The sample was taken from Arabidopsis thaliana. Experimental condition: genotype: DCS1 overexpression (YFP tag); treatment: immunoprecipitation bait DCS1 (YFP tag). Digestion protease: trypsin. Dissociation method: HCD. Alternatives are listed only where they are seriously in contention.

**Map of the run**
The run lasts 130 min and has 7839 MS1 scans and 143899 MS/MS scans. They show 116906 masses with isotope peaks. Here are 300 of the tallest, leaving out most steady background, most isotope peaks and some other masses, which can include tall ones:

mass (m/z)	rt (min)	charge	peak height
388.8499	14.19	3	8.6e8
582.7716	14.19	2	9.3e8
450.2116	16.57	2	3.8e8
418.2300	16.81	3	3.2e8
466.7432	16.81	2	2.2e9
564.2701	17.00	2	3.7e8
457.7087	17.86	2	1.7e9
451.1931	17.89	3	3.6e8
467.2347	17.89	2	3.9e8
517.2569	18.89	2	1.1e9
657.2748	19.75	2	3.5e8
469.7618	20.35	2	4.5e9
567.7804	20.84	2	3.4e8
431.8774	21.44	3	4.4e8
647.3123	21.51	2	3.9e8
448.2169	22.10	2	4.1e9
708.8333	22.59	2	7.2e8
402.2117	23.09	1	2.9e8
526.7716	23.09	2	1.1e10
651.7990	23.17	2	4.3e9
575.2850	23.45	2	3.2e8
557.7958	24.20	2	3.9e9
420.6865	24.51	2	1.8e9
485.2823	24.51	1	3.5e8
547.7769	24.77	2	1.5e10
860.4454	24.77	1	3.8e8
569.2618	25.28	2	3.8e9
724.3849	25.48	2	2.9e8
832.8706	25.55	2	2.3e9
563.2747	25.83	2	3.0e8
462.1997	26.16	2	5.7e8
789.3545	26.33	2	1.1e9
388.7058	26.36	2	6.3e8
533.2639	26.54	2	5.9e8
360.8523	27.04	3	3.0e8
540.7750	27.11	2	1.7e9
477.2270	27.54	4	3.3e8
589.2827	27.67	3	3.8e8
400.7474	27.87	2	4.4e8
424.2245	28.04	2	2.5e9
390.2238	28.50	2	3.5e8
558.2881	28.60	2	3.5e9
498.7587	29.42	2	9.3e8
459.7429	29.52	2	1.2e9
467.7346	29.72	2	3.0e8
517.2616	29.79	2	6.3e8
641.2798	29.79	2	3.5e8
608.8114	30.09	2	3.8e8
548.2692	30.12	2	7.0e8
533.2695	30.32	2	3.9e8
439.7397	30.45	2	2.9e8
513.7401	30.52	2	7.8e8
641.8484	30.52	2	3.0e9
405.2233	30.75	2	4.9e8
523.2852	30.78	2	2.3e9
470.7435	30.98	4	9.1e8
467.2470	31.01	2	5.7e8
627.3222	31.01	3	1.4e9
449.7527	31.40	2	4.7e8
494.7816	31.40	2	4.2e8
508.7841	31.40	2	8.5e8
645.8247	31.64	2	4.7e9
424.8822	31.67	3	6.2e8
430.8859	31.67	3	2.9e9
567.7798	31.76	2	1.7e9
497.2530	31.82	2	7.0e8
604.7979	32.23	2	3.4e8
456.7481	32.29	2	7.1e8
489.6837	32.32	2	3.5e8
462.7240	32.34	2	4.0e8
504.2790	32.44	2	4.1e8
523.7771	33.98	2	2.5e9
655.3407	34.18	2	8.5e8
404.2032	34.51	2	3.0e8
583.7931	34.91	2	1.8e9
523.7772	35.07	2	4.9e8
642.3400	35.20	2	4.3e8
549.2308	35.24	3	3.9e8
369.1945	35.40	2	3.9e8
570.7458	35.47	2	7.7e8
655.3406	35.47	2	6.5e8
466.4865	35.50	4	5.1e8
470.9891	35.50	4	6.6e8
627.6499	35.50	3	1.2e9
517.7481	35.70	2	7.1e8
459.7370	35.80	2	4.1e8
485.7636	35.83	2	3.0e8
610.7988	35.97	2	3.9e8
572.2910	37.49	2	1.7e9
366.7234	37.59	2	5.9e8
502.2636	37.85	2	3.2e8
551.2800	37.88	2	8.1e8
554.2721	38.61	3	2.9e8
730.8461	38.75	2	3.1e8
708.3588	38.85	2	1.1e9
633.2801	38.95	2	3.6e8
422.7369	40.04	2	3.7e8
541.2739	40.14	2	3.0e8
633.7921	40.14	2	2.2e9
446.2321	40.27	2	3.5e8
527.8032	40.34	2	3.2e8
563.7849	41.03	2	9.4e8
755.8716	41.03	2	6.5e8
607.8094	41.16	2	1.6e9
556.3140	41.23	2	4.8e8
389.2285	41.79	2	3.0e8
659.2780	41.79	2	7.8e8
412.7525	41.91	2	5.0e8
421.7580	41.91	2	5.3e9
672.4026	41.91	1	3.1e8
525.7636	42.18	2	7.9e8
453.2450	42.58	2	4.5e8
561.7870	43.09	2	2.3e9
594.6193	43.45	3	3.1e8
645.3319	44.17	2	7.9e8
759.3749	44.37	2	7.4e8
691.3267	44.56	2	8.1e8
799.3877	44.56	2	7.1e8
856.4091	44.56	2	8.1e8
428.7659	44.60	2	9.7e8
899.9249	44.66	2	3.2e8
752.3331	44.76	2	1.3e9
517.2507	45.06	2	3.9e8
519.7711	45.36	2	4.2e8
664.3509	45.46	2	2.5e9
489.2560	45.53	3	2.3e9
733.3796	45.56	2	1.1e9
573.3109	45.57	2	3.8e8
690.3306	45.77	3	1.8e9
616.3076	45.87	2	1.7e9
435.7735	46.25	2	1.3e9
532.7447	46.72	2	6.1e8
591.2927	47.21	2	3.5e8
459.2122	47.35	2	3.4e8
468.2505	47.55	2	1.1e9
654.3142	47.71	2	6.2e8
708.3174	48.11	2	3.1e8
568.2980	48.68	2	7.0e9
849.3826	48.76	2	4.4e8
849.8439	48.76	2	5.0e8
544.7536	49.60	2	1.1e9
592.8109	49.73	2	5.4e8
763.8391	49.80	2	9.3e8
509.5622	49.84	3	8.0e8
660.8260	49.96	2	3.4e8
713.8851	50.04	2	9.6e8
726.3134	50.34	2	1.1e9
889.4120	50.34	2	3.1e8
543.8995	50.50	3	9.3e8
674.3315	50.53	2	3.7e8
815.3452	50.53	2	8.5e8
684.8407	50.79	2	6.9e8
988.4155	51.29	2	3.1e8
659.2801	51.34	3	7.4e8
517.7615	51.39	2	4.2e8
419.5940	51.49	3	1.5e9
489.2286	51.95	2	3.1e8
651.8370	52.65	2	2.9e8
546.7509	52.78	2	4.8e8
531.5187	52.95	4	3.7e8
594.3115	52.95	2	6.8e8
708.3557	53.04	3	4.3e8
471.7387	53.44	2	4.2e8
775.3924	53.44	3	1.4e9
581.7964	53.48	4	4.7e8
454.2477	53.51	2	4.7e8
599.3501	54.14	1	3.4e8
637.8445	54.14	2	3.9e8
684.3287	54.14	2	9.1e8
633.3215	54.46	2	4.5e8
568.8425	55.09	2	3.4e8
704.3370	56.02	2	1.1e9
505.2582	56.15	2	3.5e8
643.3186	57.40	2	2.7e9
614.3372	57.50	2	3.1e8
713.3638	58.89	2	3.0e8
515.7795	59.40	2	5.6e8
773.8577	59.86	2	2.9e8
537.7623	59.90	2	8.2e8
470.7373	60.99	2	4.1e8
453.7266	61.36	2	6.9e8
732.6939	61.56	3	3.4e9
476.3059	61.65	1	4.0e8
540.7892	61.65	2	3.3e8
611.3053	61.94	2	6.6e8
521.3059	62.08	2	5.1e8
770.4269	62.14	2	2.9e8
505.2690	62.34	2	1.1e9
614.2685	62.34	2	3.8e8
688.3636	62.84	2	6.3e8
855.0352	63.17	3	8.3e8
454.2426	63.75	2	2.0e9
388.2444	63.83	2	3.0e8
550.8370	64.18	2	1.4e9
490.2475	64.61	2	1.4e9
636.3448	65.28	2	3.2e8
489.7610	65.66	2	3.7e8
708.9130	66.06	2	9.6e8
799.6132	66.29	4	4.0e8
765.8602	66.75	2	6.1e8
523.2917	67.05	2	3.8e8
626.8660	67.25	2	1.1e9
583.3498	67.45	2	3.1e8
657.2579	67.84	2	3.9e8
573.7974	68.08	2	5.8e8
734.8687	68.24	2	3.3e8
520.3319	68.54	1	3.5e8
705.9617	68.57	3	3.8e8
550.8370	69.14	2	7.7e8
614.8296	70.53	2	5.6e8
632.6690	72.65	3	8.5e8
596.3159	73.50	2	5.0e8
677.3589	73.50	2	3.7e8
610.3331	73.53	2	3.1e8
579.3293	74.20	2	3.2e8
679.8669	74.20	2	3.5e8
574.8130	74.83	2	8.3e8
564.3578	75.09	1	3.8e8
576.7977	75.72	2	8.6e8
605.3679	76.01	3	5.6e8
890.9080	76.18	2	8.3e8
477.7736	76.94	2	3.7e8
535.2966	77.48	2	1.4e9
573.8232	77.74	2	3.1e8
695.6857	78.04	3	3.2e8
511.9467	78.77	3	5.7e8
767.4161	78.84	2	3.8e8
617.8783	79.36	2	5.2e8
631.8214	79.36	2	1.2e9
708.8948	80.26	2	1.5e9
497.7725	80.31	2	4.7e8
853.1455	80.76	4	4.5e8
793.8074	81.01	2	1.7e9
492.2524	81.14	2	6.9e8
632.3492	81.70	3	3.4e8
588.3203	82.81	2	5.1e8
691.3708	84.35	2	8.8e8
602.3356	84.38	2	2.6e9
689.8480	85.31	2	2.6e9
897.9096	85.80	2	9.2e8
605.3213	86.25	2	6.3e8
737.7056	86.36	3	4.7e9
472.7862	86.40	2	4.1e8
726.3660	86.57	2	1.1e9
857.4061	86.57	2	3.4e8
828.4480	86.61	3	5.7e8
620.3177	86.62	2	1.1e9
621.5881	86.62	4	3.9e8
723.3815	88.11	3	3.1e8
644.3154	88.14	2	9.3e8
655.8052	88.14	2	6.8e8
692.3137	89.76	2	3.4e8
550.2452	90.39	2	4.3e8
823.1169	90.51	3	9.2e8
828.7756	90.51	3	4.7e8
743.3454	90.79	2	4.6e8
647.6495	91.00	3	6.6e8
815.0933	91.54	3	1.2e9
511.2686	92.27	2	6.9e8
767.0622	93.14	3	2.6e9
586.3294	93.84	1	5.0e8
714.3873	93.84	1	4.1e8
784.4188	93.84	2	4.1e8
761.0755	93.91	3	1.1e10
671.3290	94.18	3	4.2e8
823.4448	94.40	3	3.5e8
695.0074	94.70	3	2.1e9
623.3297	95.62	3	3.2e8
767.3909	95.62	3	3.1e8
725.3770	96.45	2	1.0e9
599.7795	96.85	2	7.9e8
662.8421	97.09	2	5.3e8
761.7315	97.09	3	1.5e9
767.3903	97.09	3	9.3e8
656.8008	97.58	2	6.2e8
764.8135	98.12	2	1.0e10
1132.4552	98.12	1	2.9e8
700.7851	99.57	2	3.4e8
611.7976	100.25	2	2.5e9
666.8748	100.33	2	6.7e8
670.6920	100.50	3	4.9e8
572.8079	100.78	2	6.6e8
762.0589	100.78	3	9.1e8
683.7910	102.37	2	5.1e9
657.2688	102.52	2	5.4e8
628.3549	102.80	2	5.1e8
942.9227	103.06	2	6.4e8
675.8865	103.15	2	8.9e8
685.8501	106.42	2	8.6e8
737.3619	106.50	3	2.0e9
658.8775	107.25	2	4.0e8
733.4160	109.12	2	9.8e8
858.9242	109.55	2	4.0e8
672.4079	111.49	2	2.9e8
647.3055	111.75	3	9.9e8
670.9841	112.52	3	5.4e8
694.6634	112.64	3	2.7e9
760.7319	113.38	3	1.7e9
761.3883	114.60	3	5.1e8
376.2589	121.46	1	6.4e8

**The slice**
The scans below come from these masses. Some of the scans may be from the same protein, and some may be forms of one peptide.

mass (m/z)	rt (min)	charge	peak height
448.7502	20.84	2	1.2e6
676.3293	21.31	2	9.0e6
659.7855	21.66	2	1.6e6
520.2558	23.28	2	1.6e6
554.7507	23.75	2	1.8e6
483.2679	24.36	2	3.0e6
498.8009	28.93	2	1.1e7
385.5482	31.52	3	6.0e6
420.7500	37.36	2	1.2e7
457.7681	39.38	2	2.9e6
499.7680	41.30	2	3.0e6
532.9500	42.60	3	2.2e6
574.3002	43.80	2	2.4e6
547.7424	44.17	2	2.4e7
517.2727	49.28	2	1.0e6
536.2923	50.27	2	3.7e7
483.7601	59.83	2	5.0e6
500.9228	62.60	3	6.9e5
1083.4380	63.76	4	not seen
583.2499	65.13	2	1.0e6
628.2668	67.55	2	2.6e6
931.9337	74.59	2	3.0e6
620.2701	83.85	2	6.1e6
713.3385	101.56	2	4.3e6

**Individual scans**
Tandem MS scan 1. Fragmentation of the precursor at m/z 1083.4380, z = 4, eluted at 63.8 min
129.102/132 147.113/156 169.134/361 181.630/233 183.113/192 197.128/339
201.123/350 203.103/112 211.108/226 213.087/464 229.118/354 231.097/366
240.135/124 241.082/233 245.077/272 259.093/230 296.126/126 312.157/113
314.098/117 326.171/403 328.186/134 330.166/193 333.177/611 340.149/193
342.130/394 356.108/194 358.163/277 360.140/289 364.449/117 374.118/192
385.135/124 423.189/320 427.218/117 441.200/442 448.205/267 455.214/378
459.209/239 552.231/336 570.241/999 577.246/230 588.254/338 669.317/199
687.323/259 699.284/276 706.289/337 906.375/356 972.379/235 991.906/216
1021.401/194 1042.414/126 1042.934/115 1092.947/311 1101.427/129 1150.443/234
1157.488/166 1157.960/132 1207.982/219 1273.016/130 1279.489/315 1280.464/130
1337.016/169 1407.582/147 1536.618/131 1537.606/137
Proposed peptides:
1. EVETEVPVEEDESADEETETTSTEEEKEEDAEEEDGEK	high
Protein: Endoplasmin homolog (HSP90-7, Q9STX5)
Peak labels: 129.10 (y(1)-H2O) | 147.11 (y(1)) | 169.13 (int. VP-CO) | 197.13 (int. VP) | 201.12 (a(2)) | 203.10 (int. TT) | 211.11 (b(2)-H2O) | 213.09 (int. ET-H2O) | 229.12 (b(2)) | 231.10 (int. ET) | 241.08 (int. EE-H2O) | 245.08 (int. ED) | 259.09 (int. EE) | 326.17 (int. EVP) | 330.17 (a(3)) | 333.18 (y(3)) | 340.15 (b(3)-H2O) | 342.13 (int. ETE-H2O) | 356.11 (int. EED-H2O) | 358.16 (b(3)) | 360.14 (int. ETE) | 374.12 (int. EED) | 427.22 (int. TEVP) | 441.20 (b(4)-H2O) | 448.21 (y(4)) | 455.21 (int. PVEE) | 459.21 (b(4)) | 570.24 (b(5)-H2O) | 577.25 (y(5)) | 588.25 (b(5)) | 669.32 (b(6)-H2O) | 687.32 (b(6)) | 699.28 (int. PVEEDE) | 706.29 (y(6)) | 906.38 (y(8)) | 991.91 (y(17)++) | 1021.40 (y(9)) | 1042.41 (y(18)++) | 1092.95 (y(19)++) | 1150.44 (y(10)) | 1207.98 (y(21)++) | 1279.49 (y(11)) | 1337.02 (y(23)++) | 1407.58 (y(12)) | 1536.62 (y(13))

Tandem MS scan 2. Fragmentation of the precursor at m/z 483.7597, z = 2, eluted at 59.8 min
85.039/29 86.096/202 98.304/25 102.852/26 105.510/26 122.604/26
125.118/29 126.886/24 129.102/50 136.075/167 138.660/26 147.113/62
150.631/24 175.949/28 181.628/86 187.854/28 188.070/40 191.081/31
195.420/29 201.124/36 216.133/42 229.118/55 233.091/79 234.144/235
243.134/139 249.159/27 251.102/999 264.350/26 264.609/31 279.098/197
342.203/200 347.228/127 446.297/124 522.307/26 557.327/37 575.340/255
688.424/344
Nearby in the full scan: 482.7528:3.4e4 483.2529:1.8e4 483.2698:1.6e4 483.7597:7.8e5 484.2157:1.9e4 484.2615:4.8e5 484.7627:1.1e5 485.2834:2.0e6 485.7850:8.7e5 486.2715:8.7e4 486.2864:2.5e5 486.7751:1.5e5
Proposed peptides:
1. DYIEVISK	high
Protein: Endoplasmin homolog (HSP90-7, Q9STX5)
Peak labels: 86.10 (imm L/I) | 129.10 (y(1)-H2O) | 136.08 (imm Y) | 147.11 (y(1)) | 201.12 (int. IS) | 216.13 (y(2)-H2O) | 229.12 (int. EV) | 234.14 (y(2)) | 243.13 (int. IE) | 251.10 (a(2)) | 279.10 (b(2)) | 342.20 (int. IEV) | 347.23 (y(3)) | 446.30 (y(4)) | 557.33 (y(5)-H2O) | 575.34 (y(5)) | 688.42 (y(6))

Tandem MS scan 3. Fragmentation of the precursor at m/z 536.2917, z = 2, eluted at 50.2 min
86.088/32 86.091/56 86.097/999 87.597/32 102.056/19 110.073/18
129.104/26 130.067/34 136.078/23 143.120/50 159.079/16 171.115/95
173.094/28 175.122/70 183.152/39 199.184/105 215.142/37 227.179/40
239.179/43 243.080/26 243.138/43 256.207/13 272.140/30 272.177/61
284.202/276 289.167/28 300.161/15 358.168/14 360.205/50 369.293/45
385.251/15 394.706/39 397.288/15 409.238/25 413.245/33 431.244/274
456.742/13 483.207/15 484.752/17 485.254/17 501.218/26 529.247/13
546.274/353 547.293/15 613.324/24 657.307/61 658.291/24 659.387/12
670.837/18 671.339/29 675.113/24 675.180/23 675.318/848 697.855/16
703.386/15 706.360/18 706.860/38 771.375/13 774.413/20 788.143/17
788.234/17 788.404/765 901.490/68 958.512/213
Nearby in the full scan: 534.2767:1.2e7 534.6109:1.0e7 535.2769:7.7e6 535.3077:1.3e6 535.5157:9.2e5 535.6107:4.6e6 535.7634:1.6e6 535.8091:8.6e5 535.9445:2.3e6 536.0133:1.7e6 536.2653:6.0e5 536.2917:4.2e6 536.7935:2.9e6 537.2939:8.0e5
Proposed peptides:
1. LGIIEDAANR	high
Protein: Endoplasmin homolog (HSP90-7, Q9STX5)
Peak labels: 86.10 (imm L/I) | 102.06 (imm E) | 143.12 (a(2)) | 171.12 (b(2)) | 175.12 (y(1)) | 199.18 (int. II-CO) | 215.14 (int. IE-CO) | 227.18 (int. II) | 243.14 (int. IE) | 256.21 (a(3)) | 272.14 (y(2)-NH3) | 284.20 (b(3)) | 289.17 (y(2)) | 358.17 (int. IED) | 360.21 (y(3)) | 369.29 (a(4)) | 394.71 (y(7)++) | 397.29 (b(4)) | 413.25 (int. GIIE) | 431.24 (y(4)) | 529.25 (y(5)-NH3) | 546.27 (y(5)) | 657.31 (y(6)-H2O) | 658.29 (y(6)-NH3) | 675.32 (y(6)) | 771.38 (y(7)-NH3) | 788.40 (y(7)) | 901.49 (y(8)) | 958.51 (y(9))

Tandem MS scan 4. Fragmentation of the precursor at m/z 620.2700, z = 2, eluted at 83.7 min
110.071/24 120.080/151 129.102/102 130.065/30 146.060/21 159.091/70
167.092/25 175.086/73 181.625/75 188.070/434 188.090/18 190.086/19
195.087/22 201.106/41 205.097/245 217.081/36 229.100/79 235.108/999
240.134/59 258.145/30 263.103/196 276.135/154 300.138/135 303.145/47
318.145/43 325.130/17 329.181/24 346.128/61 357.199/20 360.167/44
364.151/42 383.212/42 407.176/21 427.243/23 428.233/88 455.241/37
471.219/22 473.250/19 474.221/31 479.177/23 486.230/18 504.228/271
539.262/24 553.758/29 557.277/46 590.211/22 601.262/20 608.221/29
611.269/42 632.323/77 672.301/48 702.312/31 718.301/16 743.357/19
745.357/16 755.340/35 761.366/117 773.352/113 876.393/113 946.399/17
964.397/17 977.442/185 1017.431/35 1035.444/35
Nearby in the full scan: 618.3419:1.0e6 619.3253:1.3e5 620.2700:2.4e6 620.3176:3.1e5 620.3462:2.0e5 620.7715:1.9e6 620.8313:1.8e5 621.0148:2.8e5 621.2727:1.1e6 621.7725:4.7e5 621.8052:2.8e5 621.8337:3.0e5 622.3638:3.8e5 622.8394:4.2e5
Proposed peptides:
1. DFTDEKPMAW	high
Protein: Endoplasmin homolog (HSP90-7, Q9STX5)
Peak labels: 120.08 (imm F) | 159.09 (imm W) | 201.11 (int. PM-CO) | 205.10 (y(1)) | 217.08 (int. TD) | 229.10 (int. PM) | 235.11 (a(2)) | 240.13 (int. EK-H2O) | 258.15 (int. EK) | 263.10 (b(2)) | 276.14 (y(2)) | 300.14 (int. PMA) | 364.15 (b(3)) | 407.18 (y(3)) | 428.23 (int. KPMA) | 474.22 (int. TDEK) | 479.18 (b(4)) | 504.23 (y(4)) | 553.76 (y(9)-H2O++) | 590.21 (b(5)-H2O) | 608.22 (b(5)) | 611.27 (precursor-H2O++) | 632.32 (y(5)) | 718.30 (b(6)-H2O) | 743.36 (y(6)-H2O) | 761.37 (y(6)) | 876.39 (y(7)) | 946.40 (b(8)-H2O) | 977.44 (y(8)) | 1017.43 (b(9)-H2O) | 1035.44 (b(9))

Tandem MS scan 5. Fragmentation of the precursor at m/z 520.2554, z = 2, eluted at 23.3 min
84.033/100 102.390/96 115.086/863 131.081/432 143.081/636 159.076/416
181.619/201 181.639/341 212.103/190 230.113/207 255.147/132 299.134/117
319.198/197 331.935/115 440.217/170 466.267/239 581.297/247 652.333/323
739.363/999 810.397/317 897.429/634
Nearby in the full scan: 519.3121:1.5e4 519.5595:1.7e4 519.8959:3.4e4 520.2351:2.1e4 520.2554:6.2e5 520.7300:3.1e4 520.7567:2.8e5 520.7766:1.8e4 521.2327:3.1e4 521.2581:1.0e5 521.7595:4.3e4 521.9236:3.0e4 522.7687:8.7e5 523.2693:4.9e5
Proposed peptides:
1. AASASADFTAK	high
Protein: Serine-threonine kinase receptor-associated protein (XIW1, Q9XI22)
Peak labels: 115.09 (a(2)) | 131.08 (int. AS-CO) | 143.08 (b(2)) | 159.08 (int. AS) | 212.10 (b(3)-H2O) | 230.11 (b(3)) | 319.20 (y(3)) | 440.22 (y(9)-H2O++) | 466.27 (y(4)) | 581.30 (y(5)) | 652.33 (y(6)) | 739.36 (y(7)) | 810.40 (y(8)) | 897.43 (y(9))

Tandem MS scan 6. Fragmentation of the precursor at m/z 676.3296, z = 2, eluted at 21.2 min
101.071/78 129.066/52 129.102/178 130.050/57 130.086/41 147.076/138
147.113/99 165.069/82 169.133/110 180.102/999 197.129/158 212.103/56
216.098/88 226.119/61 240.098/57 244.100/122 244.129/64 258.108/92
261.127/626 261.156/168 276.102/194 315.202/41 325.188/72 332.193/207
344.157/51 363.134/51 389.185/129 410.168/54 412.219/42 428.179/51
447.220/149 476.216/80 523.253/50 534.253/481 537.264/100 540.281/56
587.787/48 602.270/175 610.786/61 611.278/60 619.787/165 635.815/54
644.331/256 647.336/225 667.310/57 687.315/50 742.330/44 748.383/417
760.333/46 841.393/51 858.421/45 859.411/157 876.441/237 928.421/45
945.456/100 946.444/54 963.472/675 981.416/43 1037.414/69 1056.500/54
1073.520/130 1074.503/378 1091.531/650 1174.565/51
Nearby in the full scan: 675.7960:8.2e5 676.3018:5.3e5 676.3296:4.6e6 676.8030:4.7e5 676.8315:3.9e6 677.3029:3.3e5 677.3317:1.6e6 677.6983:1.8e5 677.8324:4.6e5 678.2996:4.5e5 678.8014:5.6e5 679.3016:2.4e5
Proposed peptides:
1. IM(+15.99)QSQTLSDANK	high
Protein: Endoplasmin homolog (HSP90-7, Q9STX5)
Peak labels: 101.07 (imm Q) | 129.10 (y(1)-H2O) | 130.09 (y(1)-NH3) | 147.11 (y(1)) | 197.13 (b(2)-CH4SO) | 216.10 (int. QS) | 244.13 (y(2)-NH3) | 261.13 (b(2)) | 261.16 (y(2)) | 276.10 (int. M(+15.99)Q) | 325.19 (b(3)-CH4SO) | 332.19 (y(3)) | 344.16 (int. QSQ) | 363.13 (int. M(+15.99)QS) | 389.19 (b(3)) | 412.22 (b(4)-CH4SO) | 447.22 (y(4)) | 476.22 (b(4)) | 534.25 (y(5)) | 537.26 (y(10)-H2O++) | 540.28 (b(5)-CH4SO) | 587.79 (y(11)-CH4SO++) | 610.79 (y(11)-H2O++) | 611.28 (y(11)-NH3++) | 619.79 (y(11)++) | 644.33 (precursor-CH4SO++) | 647.34 (y(6)) | 687.32 (b(6)-H2O) | 748.38 (y(7)) | 859.41 (y(8)-NH3) | 876.44 (y(8)) | 945.46 (y(9)-H2O) | 946.44 (y(9)-NH3) | 963.47 (y(9)) | 1073.52 (y(10)-H2O) | 1074.50 (y(10)-NH3) | 1091.53 (y(10)) | 1174.57 (y(11)-CH4SO)

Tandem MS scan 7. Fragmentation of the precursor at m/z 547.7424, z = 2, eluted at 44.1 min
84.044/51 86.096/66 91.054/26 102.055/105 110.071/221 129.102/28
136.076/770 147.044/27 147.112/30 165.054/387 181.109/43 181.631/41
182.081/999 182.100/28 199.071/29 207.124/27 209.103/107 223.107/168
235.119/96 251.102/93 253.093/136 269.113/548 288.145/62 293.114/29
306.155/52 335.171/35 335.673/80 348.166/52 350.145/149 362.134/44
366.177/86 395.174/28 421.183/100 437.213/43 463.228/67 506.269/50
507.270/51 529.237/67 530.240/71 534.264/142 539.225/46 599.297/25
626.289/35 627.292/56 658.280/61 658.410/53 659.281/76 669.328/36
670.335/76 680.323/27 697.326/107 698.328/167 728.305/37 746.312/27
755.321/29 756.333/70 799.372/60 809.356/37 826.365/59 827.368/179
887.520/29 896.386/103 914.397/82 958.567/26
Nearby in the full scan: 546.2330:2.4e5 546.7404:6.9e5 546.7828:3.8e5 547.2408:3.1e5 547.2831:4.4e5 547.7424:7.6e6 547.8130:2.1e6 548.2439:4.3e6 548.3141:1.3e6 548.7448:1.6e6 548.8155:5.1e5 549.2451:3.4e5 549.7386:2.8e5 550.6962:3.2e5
Proposed peptides:
1. APHDLYESY	high
Protein: Endoplasmin homolog (HSP90-7, Q9STX5)
Peak labels: 84.04 (imm E-H2O) | 86.10 (imm L/I) | 102.06 (imm E) | 110.07 (imm H) | 136.08 (imm Y) | 182.08 (y(1)) | 207.12 (int. PH-CO) | 235.12 (int. PH) | 251.10 (y(2)-H2O) | 253.09 (int. HD) | 269.11 (y(2)) | 288.15 (b(3)-H2O) | 293.11 (int. YE) | 306.16 (b(3)) | 350.15 (int. PHD) | 366.18 (int. HDL) | 421.18 (b(4)) | 463.23 (int. PHDL) | 506.27 (a(5)) | 529.24 (int. HDLY) | 534.26 (b(5)) | 539.23 (precursor-NH3++) | 626.29 (int. PHDLY) | 697.33 (b(6)) | 826.37 (b(7))

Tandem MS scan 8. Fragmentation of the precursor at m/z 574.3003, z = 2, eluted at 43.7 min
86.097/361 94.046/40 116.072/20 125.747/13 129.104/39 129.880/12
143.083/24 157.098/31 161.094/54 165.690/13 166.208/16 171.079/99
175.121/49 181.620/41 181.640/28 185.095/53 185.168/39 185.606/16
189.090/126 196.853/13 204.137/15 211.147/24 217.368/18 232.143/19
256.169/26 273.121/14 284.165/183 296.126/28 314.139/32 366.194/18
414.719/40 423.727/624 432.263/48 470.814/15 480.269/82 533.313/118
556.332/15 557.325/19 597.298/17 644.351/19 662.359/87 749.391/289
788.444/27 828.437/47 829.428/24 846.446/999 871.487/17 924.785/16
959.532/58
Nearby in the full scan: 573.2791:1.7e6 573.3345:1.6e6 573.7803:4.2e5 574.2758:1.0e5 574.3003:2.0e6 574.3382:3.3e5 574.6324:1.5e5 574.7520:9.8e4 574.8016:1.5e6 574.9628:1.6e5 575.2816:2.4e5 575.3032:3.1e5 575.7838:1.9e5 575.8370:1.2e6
Proposed peptides:
1. STLPSETSLGR	high
Protein: Protein arginine N-methyltransferase 1.5 (PMRT15, Q8GWT4)
Peak labels: 86.10 (imm L/I) | 157.10 (int. PS-CO) | 161.09 (a(2)) | 171.08 (b(2)-H2O) | 175.12 (y(1)) | 185.10 (int. PS) | 189.09 (b(2)) | 211.15 (int. LP) | 232.14 (y(2)) | 284.17 (b(3)-H2O) | 296.13 (int. PSE-H2O) | 314.14 (int. PSE) | 366.19 (y(7)-H2O++) | 414.72 (y(8)-H2O++) | 423.73 (y(8)++) | 432.26 (y(4)) | 480.27 (y(9)++) | 533.31 (y(5)) | 597.30 (b(6)-H2O) | 644.35 (y(6)-H2O) | 662.36 (y(6)) | 749.39 (y(7)) | 828.44 (y(8)-H2O) | 846.45 (y(8)) | 959.53 (y(9))

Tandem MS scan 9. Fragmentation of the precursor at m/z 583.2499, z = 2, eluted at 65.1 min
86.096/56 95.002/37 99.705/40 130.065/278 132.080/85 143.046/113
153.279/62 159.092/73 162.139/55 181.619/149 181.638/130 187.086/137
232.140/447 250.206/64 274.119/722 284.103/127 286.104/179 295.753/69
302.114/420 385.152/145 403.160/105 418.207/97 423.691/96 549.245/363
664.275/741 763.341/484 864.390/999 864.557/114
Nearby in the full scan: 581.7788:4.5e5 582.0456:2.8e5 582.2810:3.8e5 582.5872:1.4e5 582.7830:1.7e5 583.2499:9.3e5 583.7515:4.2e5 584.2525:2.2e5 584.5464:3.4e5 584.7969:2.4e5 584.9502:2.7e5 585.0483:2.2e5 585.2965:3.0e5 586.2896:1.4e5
Proposed peptides:
1. DWTVDMADGR	high
Protein: Uroporphyrinogen decarboxylase 1, chloroplastic (HEME1, Q93ZB6)
Peak labels: 159.09 (imm W) | 232.14 (y(2)) | 274.12 (a(2)) | 284.10 (b(2)-H2O) | 302.11 (b(2)) | 385.15 (b(3)-H2O) | 403.16 (b(3)) | 418.21 (y(4)) | 423.69 (y(8)-H2O++) | 549.25 (y(5)) | 664.28 (y(6)) | 763.34 (y(7)) | 864.39 (y(8))

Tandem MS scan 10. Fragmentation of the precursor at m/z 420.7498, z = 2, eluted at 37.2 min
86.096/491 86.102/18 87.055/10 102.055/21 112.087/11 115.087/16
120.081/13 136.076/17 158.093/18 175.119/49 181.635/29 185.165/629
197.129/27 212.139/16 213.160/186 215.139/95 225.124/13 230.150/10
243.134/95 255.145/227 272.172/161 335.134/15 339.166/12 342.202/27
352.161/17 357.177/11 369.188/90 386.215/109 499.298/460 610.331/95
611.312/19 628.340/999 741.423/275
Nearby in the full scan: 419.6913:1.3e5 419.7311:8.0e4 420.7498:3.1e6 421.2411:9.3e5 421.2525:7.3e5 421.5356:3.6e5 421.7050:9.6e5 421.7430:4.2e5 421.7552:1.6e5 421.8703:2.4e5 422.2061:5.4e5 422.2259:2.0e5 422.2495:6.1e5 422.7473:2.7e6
Proposed peptides:
1. VLEINPR	high
Protein: Endoplasmin homolog (HSP90-7, Q9STX5)
Peak labels: 86.10 (imm L/I) | 87.06 (imm N) | 102.06 (imm E) | 112.09 (imm R-NH3) | 158.09 (y(1)-NH3) | 175.12 (y(1)) | 185.17 (a(2)) | 213.16 (b(2)) | 215.14 (int. LE-CO) | 225.12 (int. LE-H2O) | 243.13 (int. LE) | 255.15 (y(2)-NH3) | 272.17 (y(2)) | 339.17 (int. EIN-H2O) | 342.20 (b(3)) | 357.18 (int. EIN) | 369.19 (y(3)-NH3) | 386.22 (y(3)) | 499.30 (y(4)) | 610.33 (y(5)-H2O) | 611.31 (y(5)-NH3) | 628.34 (y(5)) | 741.42 (y(6))

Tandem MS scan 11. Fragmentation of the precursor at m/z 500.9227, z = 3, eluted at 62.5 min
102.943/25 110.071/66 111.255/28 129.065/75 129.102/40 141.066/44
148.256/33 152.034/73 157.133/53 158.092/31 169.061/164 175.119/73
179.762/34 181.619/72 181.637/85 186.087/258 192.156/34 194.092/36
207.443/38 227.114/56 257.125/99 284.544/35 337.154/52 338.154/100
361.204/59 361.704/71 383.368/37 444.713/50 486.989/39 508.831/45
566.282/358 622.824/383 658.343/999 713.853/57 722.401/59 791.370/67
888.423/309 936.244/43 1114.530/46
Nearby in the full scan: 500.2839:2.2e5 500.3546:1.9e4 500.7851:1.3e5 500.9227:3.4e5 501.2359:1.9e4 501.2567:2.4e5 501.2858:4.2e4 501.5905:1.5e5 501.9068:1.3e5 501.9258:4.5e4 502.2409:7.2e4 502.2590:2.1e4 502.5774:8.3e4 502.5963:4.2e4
Proposed peptides:
1. GQAISRPPAWMMR	high
Protein: Uroporphyrinogen decarboxylase 1, chloroplastic (HEME1, Q93ZB6)
Peak labels: 158.09 (a(2)) | 169.06 (b(2)-NH3) | 175.12 (y(1)) | 186.09 (b(2)) | 257.13 (b(3)) | 444.71 (y(7)++) | 566.28 (y(9)++) | 622.82 (y(10)++) | 658.34 (y(11)++) | 713.85 (y(12)-NH3++) | 791.37 (y(6)) | 888.42 (y(7)) | 1114.53 (y(9)-NH3)

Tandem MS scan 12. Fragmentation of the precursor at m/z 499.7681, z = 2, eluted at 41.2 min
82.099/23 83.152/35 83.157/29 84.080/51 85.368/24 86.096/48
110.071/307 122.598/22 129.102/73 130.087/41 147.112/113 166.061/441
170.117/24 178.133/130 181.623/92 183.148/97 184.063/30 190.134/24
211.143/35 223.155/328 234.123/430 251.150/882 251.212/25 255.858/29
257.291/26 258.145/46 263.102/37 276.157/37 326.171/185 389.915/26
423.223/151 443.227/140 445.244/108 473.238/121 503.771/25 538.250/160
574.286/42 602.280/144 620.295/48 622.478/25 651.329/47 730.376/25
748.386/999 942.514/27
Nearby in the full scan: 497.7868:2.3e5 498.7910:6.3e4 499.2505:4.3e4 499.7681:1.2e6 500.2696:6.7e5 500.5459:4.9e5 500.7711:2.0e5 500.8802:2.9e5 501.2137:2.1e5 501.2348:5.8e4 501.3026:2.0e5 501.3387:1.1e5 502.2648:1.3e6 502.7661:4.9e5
Proposed peptides:
1. LHPIDFEK	high
Protein: Uroporphyrinogen decarboxylase 1, chloroplastic (HEME1, Q93ZB6)
Peak labels: 84.08 (imm K-NH3) | 86.10 (imm L/I) | 110.07 (imm H) | 129.10 (y(1)-H2O) | 130.09 (y(1)-NH3) | 147.11 (y(1)) | 183.15 (int. PI-CO) | 211.14 (int. PI) | 223.16 (a(2)) | 251.15 (b(2)) | 258.15 (y(2)-H2O) | 263.10 (int. DF) | 276.16 (y(2)) | 326.17 (y(5)++) | 423.22 (y(3)) | 443.23 (y(7)++) | 473.24 (int. PIDF) | 538.25 (y(4)) | 602.28 (int. PIDFE) | 651.33 (y(5)) | 730.38 (y(6)-H2O) | 748.39 (y(6))

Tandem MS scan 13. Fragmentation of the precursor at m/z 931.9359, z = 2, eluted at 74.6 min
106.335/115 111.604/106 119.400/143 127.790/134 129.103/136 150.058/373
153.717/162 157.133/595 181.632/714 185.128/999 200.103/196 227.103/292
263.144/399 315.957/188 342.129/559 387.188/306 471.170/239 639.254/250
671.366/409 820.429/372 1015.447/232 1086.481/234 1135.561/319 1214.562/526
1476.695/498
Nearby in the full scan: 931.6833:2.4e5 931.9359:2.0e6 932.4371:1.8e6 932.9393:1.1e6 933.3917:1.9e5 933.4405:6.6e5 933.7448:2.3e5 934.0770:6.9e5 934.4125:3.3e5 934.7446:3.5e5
Proposed peptides:
1. IASDPEDESVKETAQLM	fairly high
Protein: Endoplasmin homolog (HSP90-7, Q9STX5)
Peak labels: 150.06 (y(1)) | 157.13 (a(2)) | 185.13 (b(2)) | 200.10 (int. AQ) | 227.10 (int. PE) | 263.14 (y(2)) | 342.13 (int. DPE) | 387.19 (b(4)) | 471.17 (int. PEDE) | 820.43 (y(7)) | 1135.56 (y(10)) | 1476.70 (y(13))

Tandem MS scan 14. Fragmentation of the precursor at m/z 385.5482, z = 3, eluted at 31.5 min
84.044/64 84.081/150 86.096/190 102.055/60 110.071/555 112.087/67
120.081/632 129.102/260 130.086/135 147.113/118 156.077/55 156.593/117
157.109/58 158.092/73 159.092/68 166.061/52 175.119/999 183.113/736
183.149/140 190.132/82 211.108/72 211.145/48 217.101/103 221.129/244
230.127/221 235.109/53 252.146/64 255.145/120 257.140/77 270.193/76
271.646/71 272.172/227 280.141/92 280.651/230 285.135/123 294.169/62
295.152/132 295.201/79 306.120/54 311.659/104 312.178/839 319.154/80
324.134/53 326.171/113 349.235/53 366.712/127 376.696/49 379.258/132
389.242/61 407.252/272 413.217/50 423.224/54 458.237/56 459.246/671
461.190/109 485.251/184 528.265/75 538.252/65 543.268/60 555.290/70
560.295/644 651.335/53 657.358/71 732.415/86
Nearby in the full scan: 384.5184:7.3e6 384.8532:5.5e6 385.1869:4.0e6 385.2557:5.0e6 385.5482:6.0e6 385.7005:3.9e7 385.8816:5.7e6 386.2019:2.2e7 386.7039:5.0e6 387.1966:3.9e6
Relative to scan 12, this peptide measures about 156.10 Da heavier. The peaks in common include scan 12's y(1), y(3), y(4), y(5) and y(5)++. Moved by the same mass: scan 12's b(2) to 407.25 (b(3) here).
Proposed peptides:
1. RLHPIDFEK	high
Protein: Uroporphyrinogen decarboxylase 1, chloroplastic (HEME1, Q93ZB6)
Peak labels: 84.04 (imm E-H2O) | 84.08 (imm K-NH3) | 86.10 (imm L/I) | 102.06 (imm E) | 110.07 (imm H) | 112.09 (imm R-NH3) | 120.08 (imm F) | 129.10 (y(1)-H2O) | 130.09 (y(1)-NH3) | 147.11 (y(1)) | 270.19 (b(2)) | 326.17 (y(5)++) | 366.71 (b(6)++) | 379.26 (a(3)) | 389.24 (b(3)-H2O) | 407.25 (b(3)) | 423.22 (y(3)) | 538.25 (y(4)) | 651.34 (y(5)) | 732.42 (b(6))

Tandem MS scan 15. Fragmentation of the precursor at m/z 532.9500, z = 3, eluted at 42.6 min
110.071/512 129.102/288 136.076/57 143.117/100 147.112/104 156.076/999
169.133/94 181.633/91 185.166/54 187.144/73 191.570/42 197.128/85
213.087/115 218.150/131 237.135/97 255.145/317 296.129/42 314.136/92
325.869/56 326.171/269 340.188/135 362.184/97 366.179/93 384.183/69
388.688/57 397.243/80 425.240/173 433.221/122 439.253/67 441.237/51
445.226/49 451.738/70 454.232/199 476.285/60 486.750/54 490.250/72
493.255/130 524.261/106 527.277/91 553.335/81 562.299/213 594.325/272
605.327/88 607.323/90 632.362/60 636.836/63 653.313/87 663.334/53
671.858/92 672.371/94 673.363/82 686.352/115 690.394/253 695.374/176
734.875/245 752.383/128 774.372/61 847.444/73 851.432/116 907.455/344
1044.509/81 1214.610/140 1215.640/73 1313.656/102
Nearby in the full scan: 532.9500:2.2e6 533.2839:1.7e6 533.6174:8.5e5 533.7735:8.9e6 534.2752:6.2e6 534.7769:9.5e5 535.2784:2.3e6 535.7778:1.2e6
Proposed peptides:
1. KPVEVHPDTPLEVH	high
Protein: Protein arginine N-methyltransferase 1.5 (PMRT15, Q8GWT4)
Peak labels: 110.07 (imm H) | 156.08 (y(1)) | 169.13 (int. PV-CO) | 197.13 (int. PV) | 213.09 (int. PD) | 237.14 (y(2)-H2O) | 255.15 (y(2)) | 314.14 (int. PDT) | 326.17 (int. PVE) | 340.19 (int. PLE) | 366.18 (y(3)-H2O) | 384.18 (y(3)) | 425.24 (int. PVEV) | 439.25 (int. PLEV) | 441.24 (int. TPLE) | 445.23 (y(8)-H2O++) | 451.74 (b(8)++) | 454.23 (y(8)++) | 490.25 (y(13)+++) | 493.26 (b(9)-H2O++) | 527.28 (precursor-NH3+++) | 553.34 (b(5)) | 562.30 (int. PVEVH) | 594.33 (y(5)) | 607.32 (b(11)++) | 653.31 (int. PDTPLE) | 663.33 (b(12)-NH3++) | 671.86 (b(12)++) | 673.36 (b(6)-NH3) | 686.35 (y(12)++) | 690.39 (b(6)) | 695.37 (y(6)) | 734.88 (y(13)++) | 907.46 (y(8)) | 1044.51 (y(9))

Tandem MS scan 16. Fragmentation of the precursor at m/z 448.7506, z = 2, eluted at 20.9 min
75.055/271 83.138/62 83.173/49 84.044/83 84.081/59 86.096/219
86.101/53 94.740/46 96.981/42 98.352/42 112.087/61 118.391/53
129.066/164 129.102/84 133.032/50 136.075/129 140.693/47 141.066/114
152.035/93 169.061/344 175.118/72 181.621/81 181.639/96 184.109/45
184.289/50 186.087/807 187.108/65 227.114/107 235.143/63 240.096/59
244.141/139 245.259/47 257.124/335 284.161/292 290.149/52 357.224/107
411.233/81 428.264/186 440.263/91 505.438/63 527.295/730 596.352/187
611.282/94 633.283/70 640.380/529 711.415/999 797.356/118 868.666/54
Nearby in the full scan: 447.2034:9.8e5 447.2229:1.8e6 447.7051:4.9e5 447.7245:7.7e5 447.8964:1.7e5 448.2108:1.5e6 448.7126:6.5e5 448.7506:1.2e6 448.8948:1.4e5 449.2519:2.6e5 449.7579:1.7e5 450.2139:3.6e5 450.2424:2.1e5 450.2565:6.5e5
Relative to scan 11, this peptide measures about 604.26 Da lighter. Recurring here: scan 11's b(2) and b(3). Shifted by that mass: scan 11's y(6) to 187.11 (y(2) here), y(7) to 284.16 (y(3) here).
Proposed peptides:
1. GQAISRPPA	high
Protein: Uroporphyrinogen decarboxylase 1, chloroplastic (HEME1, Q93ZB6)
Peak labels: 84.04 (imm Q-NH3) | 86.10 (imm L/I) | 112.09 (imm R-NH3) | 169.06 (b(2)-NH3) | 186.09 (b(2)) | 187.11 (y(2)) | 240.10 (b(3)-NH3) | 244.14 (int. SR) | 257.12 (b(3)) | 284.16 (y(3)) | 357.22 (int. ISR) | 411.23 (y(8)-H2O++) | 428.26 (int. AISR) | 440.26 (y(4)) | 527.30 (y(5)) | 640.38 (y(6)) | 711.42 (y(7))

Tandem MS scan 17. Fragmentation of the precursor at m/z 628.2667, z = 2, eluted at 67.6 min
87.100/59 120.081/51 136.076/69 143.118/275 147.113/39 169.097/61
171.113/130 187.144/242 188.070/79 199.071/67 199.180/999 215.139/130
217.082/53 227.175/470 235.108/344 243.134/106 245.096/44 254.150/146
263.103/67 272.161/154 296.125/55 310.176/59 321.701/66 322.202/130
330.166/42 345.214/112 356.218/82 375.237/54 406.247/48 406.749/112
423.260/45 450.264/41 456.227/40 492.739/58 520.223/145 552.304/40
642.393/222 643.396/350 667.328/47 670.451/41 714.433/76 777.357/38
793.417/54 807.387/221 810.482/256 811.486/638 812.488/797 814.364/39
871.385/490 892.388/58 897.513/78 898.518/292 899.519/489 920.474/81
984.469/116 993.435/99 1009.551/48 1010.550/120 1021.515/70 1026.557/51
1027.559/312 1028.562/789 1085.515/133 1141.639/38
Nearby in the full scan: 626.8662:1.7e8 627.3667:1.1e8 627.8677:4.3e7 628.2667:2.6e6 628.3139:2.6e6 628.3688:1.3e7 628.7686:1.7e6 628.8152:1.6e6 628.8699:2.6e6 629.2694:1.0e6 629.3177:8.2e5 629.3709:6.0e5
Relative to scan 4, this peptide measures about 15.99 Da heavier. Recurring here: that scan's b(2). Moved by the same mass: that scan's y(4) to 520.22, y(6) to 777.36, y(7) to 892.39, y(8) to 993.44.
Proposed peptides:
1. DFTDEKPM(+15.99)AW	low
Protein: Endoplasmin homolog (HSP90-7, Q9STX5), if the peptide is right
Peak labels: 120.08 (imm F) | 235.11 (a(2)) | 263.10 (b(2)) | 456.23 (y(4)-CH4SO) | 520.22 (y(4)) | 777.36 (y(6)) | 892.39 (y(7)) | 993.44 (y(8))

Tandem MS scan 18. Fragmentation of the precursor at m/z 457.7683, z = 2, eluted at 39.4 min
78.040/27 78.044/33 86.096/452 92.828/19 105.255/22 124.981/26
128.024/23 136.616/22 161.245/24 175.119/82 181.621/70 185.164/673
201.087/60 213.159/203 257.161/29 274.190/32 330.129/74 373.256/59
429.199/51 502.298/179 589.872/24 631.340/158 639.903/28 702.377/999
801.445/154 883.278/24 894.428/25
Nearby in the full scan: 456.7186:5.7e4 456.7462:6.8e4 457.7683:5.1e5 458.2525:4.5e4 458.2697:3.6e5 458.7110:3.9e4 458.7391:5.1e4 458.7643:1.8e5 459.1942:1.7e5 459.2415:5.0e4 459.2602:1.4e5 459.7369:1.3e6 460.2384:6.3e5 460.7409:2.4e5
Proposed peptides:
1. LVAEEVVR	high
Protein: Serine-threonine kinase receptor-associated protein (XIW1, Q9XI22)
Peak labels: 86.10 (imm L/I) | 175.12 (y(1)) | 185.16 (a(2)) | 201.09 (int. AE) | 213.16 (b(2)) | 257.16 (y(2)-NH3) | 274.19 (y(2)) | 330.13 (int. AEE) | 373.26 (y(3)) | 429.20 (int. VAEE) | 502.30 (y(4)) | 631.34 (y(5)) | 702.38 (y(6)) | 801.45 (y(7))

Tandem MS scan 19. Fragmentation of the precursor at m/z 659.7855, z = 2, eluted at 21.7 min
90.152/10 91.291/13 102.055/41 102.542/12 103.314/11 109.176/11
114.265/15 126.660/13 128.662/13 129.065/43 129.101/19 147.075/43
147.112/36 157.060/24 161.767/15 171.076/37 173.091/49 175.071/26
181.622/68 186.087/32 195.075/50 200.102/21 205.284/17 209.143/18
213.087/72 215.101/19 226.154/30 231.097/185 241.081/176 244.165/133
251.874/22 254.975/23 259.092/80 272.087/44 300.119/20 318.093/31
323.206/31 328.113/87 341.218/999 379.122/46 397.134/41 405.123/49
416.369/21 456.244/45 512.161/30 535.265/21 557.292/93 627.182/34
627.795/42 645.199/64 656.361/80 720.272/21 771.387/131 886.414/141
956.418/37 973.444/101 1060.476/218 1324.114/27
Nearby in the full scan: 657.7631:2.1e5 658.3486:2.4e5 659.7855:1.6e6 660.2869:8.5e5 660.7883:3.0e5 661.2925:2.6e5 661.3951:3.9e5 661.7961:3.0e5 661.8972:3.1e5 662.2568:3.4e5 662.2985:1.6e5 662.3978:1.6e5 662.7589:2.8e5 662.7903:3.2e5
Proposed peptides:
1. EESSDDVTDPPK	high
Protein: Endoplasmin homolog (HSP90-7, Q9STX5)
Peak labels: 102.06 (a(1)) | 129.10 (y(1)-H2O) | 147.08 (int. SS-CO) | 147.11 (y(1)) | 157.06 (int. SS-H2O) | 175.07 (int. SS) | 213.09 (int. DP) | 215.10 (int. DV) | 226.15 (y(2)-H2O) | 231.10 (a(2)) | 241.08 (b(2)-H2O) | 244.17 (y(2)) | 259.09 (b(2)) | 318.09 (int. SDD) | 323.21 (y(3)-H2O) | 328.11 (b(3)-H2O) | 341.22 (y(3)) | 405.12 (int. SSDD) | 456.24 (y(4)) | 557.29 (y(5)) | 645.20 (b(6)-H2O) | 656.36 (y(6)) | 771.39 (y(7)) | 886.41 (y(8)) | 956.42 (y(9)-NH3) | 973.44 (y(9)) | 1060.48 (y(10))

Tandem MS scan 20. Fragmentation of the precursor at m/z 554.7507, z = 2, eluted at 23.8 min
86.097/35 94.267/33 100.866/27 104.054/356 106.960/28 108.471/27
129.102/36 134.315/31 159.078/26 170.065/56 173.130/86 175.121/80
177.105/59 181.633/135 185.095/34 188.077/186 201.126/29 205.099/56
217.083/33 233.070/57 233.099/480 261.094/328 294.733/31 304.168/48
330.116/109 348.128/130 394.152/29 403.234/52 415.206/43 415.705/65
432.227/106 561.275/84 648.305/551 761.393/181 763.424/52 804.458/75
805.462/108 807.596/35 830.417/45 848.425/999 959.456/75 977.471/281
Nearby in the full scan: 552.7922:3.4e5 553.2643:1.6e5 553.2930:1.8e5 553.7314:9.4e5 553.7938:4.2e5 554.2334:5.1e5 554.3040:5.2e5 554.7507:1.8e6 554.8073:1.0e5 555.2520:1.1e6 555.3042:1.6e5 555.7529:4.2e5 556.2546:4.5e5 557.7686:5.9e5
Proposed peptides:
1. MESLSEQER	high
Protein: Protein arginine N-methyltransferase 1.5 (PMRT15, Q8GWT4)
Peak labels: 86.10 (imm L/I) | 104.05 (imm M) | 173.13 (int. SL-CO) | 175.12 (y(1)) | 201.13 (int. SL) | 217.08 (int. ES) | 233.10 (a(2)) | 261.09 (b(2)) | 304.17 (y(2)) | 330.12 (b(3)-H2O) | 348.13 (b(3)) | 432.23 (y(3)) | 561.28 (y(4)) | 648.31 (y(5)) | 761.39 (y(6)) | 830.42 (y(7)-H2O) | 848.43 (y(7)) | 959.46 (y(8)-H2O) | 977.47 (y(8))

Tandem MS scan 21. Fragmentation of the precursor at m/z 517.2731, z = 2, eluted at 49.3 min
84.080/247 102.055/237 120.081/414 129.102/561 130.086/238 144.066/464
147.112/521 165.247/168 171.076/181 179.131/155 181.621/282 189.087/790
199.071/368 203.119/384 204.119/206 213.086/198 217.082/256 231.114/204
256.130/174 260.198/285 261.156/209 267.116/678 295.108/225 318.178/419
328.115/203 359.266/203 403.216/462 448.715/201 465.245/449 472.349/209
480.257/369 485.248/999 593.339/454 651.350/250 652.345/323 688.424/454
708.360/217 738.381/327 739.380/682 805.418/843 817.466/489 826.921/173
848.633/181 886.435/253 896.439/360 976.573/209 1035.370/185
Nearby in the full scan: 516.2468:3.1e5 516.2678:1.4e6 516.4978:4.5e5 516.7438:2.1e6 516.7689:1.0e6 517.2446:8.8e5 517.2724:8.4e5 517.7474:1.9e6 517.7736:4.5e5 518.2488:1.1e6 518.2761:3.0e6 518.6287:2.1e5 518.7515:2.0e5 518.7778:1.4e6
Proposed peptides:
1. DTETDIVLK	fairly high
Protein: Nuclear/nucleolar GTPase 2 (NUG2, Q9C923)
Peak labels: 84.08 (imm K-NH3) | 102.06 (imm E) | 129.10 (y(1)-H2O) | 130.09 (y(1)-NH3) | 147.11 (y(1)) | 189.09 (a(2)) | 199.07 (b(2)-H2O) | 217.08 (b(2)) | 260.20 (y(2)) | 328.12 (b(3)-H2O) | 359.27 (y(3)) | 472.35 (y(4)) | 688.42 (y(6)) | 817.47 (y(7))
Probable second peptide in the scan: M(+15.99)FSSVFGNK [z=2] - 261.16 (y(2)) | 318.18 (y(3)) | 465.25 (y(4)) | 651.35 (y(6)) | 738.38 (y(7))

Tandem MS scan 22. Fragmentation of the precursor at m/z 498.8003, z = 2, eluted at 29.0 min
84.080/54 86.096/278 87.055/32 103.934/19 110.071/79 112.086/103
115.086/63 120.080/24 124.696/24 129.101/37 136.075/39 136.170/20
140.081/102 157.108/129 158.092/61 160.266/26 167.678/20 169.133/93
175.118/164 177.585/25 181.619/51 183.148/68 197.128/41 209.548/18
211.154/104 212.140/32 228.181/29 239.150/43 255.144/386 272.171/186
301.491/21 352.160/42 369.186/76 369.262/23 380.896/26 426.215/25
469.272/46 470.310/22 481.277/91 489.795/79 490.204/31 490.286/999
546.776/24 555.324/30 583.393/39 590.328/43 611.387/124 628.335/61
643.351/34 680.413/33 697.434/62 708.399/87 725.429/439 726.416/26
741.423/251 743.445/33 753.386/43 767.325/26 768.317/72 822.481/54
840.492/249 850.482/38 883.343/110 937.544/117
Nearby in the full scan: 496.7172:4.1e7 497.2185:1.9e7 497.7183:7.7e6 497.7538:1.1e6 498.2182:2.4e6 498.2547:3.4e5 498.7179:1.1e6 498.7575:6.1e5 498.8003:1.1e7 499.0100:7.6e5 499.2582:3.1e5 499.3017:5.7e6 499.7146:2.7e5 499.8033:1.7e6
Relative to scan 10, this peptide measures about 156.10 Da heavier. Shared peaks include that scan's y(1), y(2), y(5) and y(6). Moved by the same mass: that scan's b(2) to 369.26 (b(3) here).
Proposed peptides:
1. RVLEINPR	high
Protein: Endoplasmin homolog (HSP90-7, Q9STX5)
Peak labels: 86.10 (imm L/I) | 87.06 (imm N) | 112.09 (imm R-NH3) | 157.11 (y(1)-H2O) | 158.09 (y(1)-NH3) | 175.12 (y(1)) | 228.18 (a(2)) | 239.15 (b(2)-NH3) | 255.14 (y(2)-NH3) | 272.17 (y(2)) | 369.19 (y(3)-NH3) | 369.26 (b(3)) | 481.28 (b(4)-NH3) | 489.80 (precursor-H2O++) | 490.29 (precursor-NH3++) | 583.39 (a(5)) | 611.39 (b(5)) | 628.34 (y(5)) | 697.43 (a(6)) | 708.40 (b(6)-NH3) | 725.43 (b(6)) | 741.42 (y(6)) | 822.48 (b(7)) | 840.49 (y(7))

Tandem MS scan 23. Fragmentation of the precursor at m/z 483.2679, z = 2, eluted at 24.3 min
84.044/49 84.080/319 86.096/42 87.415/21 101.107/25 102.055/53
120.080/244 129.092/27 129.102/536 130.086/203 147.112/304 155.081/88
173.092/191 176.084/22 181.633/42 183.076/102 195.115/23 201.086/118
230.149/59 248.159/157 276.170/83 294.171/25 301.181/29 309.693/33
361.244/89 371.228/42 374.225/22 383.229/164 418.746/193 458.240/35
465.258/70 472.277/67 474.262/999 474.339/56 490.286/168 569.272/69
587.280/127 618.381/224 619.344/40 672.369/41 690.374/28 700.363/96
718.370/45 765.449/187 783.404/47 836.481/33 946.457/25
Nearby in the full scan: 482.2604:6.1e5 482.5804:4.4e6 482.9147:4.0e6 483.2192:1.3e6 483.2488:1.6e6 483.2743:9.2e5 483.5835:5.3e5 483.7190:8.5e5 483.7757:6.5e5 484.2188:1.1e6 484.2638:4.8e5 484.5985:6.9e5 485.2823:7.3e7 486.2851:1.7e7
Proposed peptides:
1. EAFKELTK	high
Protein: Endoplasmin homolog (HSP90-7, Q9STX5)
Peak labels: 84.04 (imm E-H2O) | 84.08 (imm K-NH3) | 86.10 (imm L/I) | 101.11 (imm K) | 102.06 (a(1)) | 120.08 (imm F) | 129.10 (y(1)-H2O) | 130.09 (y(1)-NH3) | 147.11 (y(1)) | 173.09 (a(2)) | 183.08 (b(2)-H2O) | 201.09 (b(2)) | 230.15 (y(2)-H2O) | 248.16 (y(2)) | 276.17 (int. FK) | 301.18 (y(5)-NH3++) | 309.69 (y(5)++) | 361.24 (y(3)) | 371.23 (int. KEL) | 374.23 (y(6)-H2O++) | 383.23 (y(6)++) | 418.75 (y(7)++) | 458.24 (b(4)-H2O) | 472.28 (y(4)-H2O) | 474.26 (precursor-H2O++) | 490.29 (y(4)) | 587.28 (b(5)-H2O) | 618.38 (y(5)) | 700.36 (b(6)-H2O) | 718.37 (b(6)) | 765.45 (y(6)) | 836.48 (y(7))

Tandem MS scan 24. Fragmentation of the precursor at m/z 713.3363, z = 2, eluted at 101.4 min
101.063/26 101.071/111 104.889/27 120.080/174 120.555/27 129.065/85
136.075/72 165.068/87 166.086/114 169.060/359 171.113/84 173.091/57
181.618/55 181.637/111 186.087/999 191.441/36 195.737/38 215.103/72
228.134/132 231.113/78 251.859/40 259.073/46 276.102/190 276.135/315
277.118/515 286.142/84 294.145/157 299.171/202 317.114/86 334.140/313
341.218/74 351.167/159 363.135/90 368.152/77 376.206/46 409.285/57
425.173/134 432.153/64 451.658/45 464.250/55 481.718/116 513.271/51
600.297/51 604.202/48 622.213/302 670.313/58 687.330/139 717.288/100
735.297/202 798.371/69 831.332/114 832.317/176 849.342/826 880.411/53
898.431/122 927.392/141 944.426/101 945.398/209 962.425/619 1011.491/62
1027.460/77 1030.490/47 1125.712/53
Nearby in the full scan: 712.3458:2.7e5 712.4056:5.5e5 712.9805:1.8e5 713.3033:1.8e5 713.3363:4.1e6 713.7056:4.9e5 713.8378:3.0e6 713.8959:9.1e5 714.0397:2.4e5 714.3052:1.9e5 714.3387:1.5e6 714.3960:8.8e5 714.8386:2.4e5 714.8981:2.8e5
Proposed peptides:
1. M(+15.99)QSSGDLNLIGQF	high
Protein: Endoplasmin homolog (HSP90-7, Q9STX5)
Peak labels: 101.07 (imm Q) | 120.08 (imm F) | 166.09 (y(1)) | 171.11 (int. IG) | 186.09 (int. GQ) | 228.13 (int. LN) | 259.07 (b(2)-NH3) | 276.10 (b(2)) | 276.14 (y(2)-H2O) | 277.12 (y(2)-NH3) | 286.14 (int. GDL) | 294.15 (y(2)) | 299.17 (int. IGQ) | 334.14 (y(3)-NH3) | 341.22 (int. LNL) | 351.17 (y(3)) | 363.14 (b(3)) | 432.15 (b(4)-H2O) | 464.25 (y(4)) | 604.20 (b(6)-H2O) | 622.21 (b(6)) | 717.29 (b(7)-H2O) | 735.30 (b(7)) | 831.33 (b(8)-H2O) | 832.32 (b(8)-NH3) | 849.34 (b(8)) | 898.43 (b(9)-CH4SO) | 945.40 (b(9)-NH3) | 962.43 (b(9))

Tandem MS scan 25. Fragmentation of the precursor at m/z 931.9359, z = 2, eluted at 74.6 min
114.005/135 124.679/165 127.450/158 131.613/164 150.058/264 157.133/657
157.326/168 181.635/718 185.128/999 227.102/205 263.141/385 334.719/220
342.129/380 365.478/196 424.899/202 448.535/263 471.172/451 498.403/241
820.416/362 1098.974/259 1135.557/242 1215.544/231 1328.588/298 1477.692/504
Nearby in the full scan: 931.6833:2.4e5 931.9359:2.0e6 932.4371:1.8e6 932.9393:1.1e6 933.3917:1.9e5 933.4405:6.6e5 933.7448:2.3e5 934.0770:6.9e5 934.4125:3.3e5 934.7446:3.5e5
Same precursor as scan 13 and at about the same time. The peaks in common include that scan's b(2), y(1), y(2), y(7) and y(10).
Proposed peptides:
1. IASDPEDESVKETAQLM	fairly high
Protein: Endoplasmin homolog (HSP90-7, Q9STX5)
Peak labels: 150.06 (y(1)) | 157.13 (a(2)) | 185.13 (b(2)) | 263.14 (y(2)) | 342.13 (int. DPE) | 471.17 (int. PEDE) | 820.42 (y(7)) | 1135.56 (y(10))

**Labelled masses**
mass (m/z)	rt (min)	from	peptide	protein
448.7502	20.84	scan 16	GQAISRPPA	HEME1
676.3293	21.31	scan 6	IM(+15.99)QSQTLSDANK	HSP90-7
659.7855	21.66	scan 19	EESSDDVTDPPK	HSP90-7
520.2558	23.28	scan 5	AASASADFTAK	XIW1
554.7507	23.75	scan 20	MESLSEQER	PMRT15
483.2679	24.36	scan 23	EAFKELTK	HSP90-7
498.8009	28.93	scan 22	RVLEINPR	HSP90-7
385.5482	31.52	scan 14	RLHPIDFEK	HEME1
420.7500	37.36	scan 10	VLEINPR	HSP90-7
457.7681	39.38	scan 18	LVAEEVVR	XIW1
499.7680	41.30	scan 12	LHPIDFEK	HEME1
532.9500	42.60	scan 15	KPVEVHPDTPLEVH	PMRT15
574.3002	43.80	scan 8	STLPSETSLGR	PMRT15
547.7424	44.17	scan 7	APHDLYESY	HSP90-7
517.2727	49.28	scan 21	DTETDIVLK	NUG2
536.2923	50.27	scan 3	LGIIEDAANR	HSP90-7
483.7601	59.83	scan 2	DYIEVISK	HSP90-7
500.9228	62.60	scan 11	GQAISRPPAWMMR	HEME1
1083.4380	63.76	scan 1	EVETEVPVEEDESADEETETTSTEEEKEEDAEEEDGEK	HSP90-7
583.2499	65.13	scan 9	DWTVDMADGR	HEME1
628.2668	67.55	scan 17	DFTDEKPM(+15.99)AW (uncertain)	HSP90-7, if the peptide is right
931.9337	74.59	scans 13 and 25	IASDPEDESVKETAQLM	HSP90-7
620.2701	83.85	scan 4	DFTDEKPMAW	HSP90-7
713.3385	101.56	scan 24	M(+15.99)QSSGDLNLIGQF	HSP90-7

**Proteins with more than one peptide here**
- Scans 1, 2, 3, 4, 6, 7, 10, 13, 19, 22, 23, 24 and 25: 12 peptides of Endoplasmin homolog (HSP90-7, Q9STX5). These scans cover residues 31-42, 183-195, 207-214, 287-324, 370-379, 400-408, 524-533, 639-646, 687-698, 706-713 and 724-740 of its 823 residues. Scan 17 may belong here too.
- Scans 5 and 18: 2 peptides of Serine-threonine kinase receptor-associated protein (XIW1, Q9XI22). These scans cover residues 71-81 and 311-318 of its 333 residues.
- Scans 8, 15 and 20: 3 peptides of Protein arginine N-methyltransferase 1.5 (PMRT15, Q8GWT4). These scans cover residues 203-213, 297-305 and 593-606 of its 642 residues.
- Scans 9, 11, 12, 14 and 16: 5 peptides of Uroporphyrinogen decarboxylase 1, chloroplastic (HEME1, Q93ZB6). These scans cover residues 68-80, 164-172 and 320-329 of its 418 residues.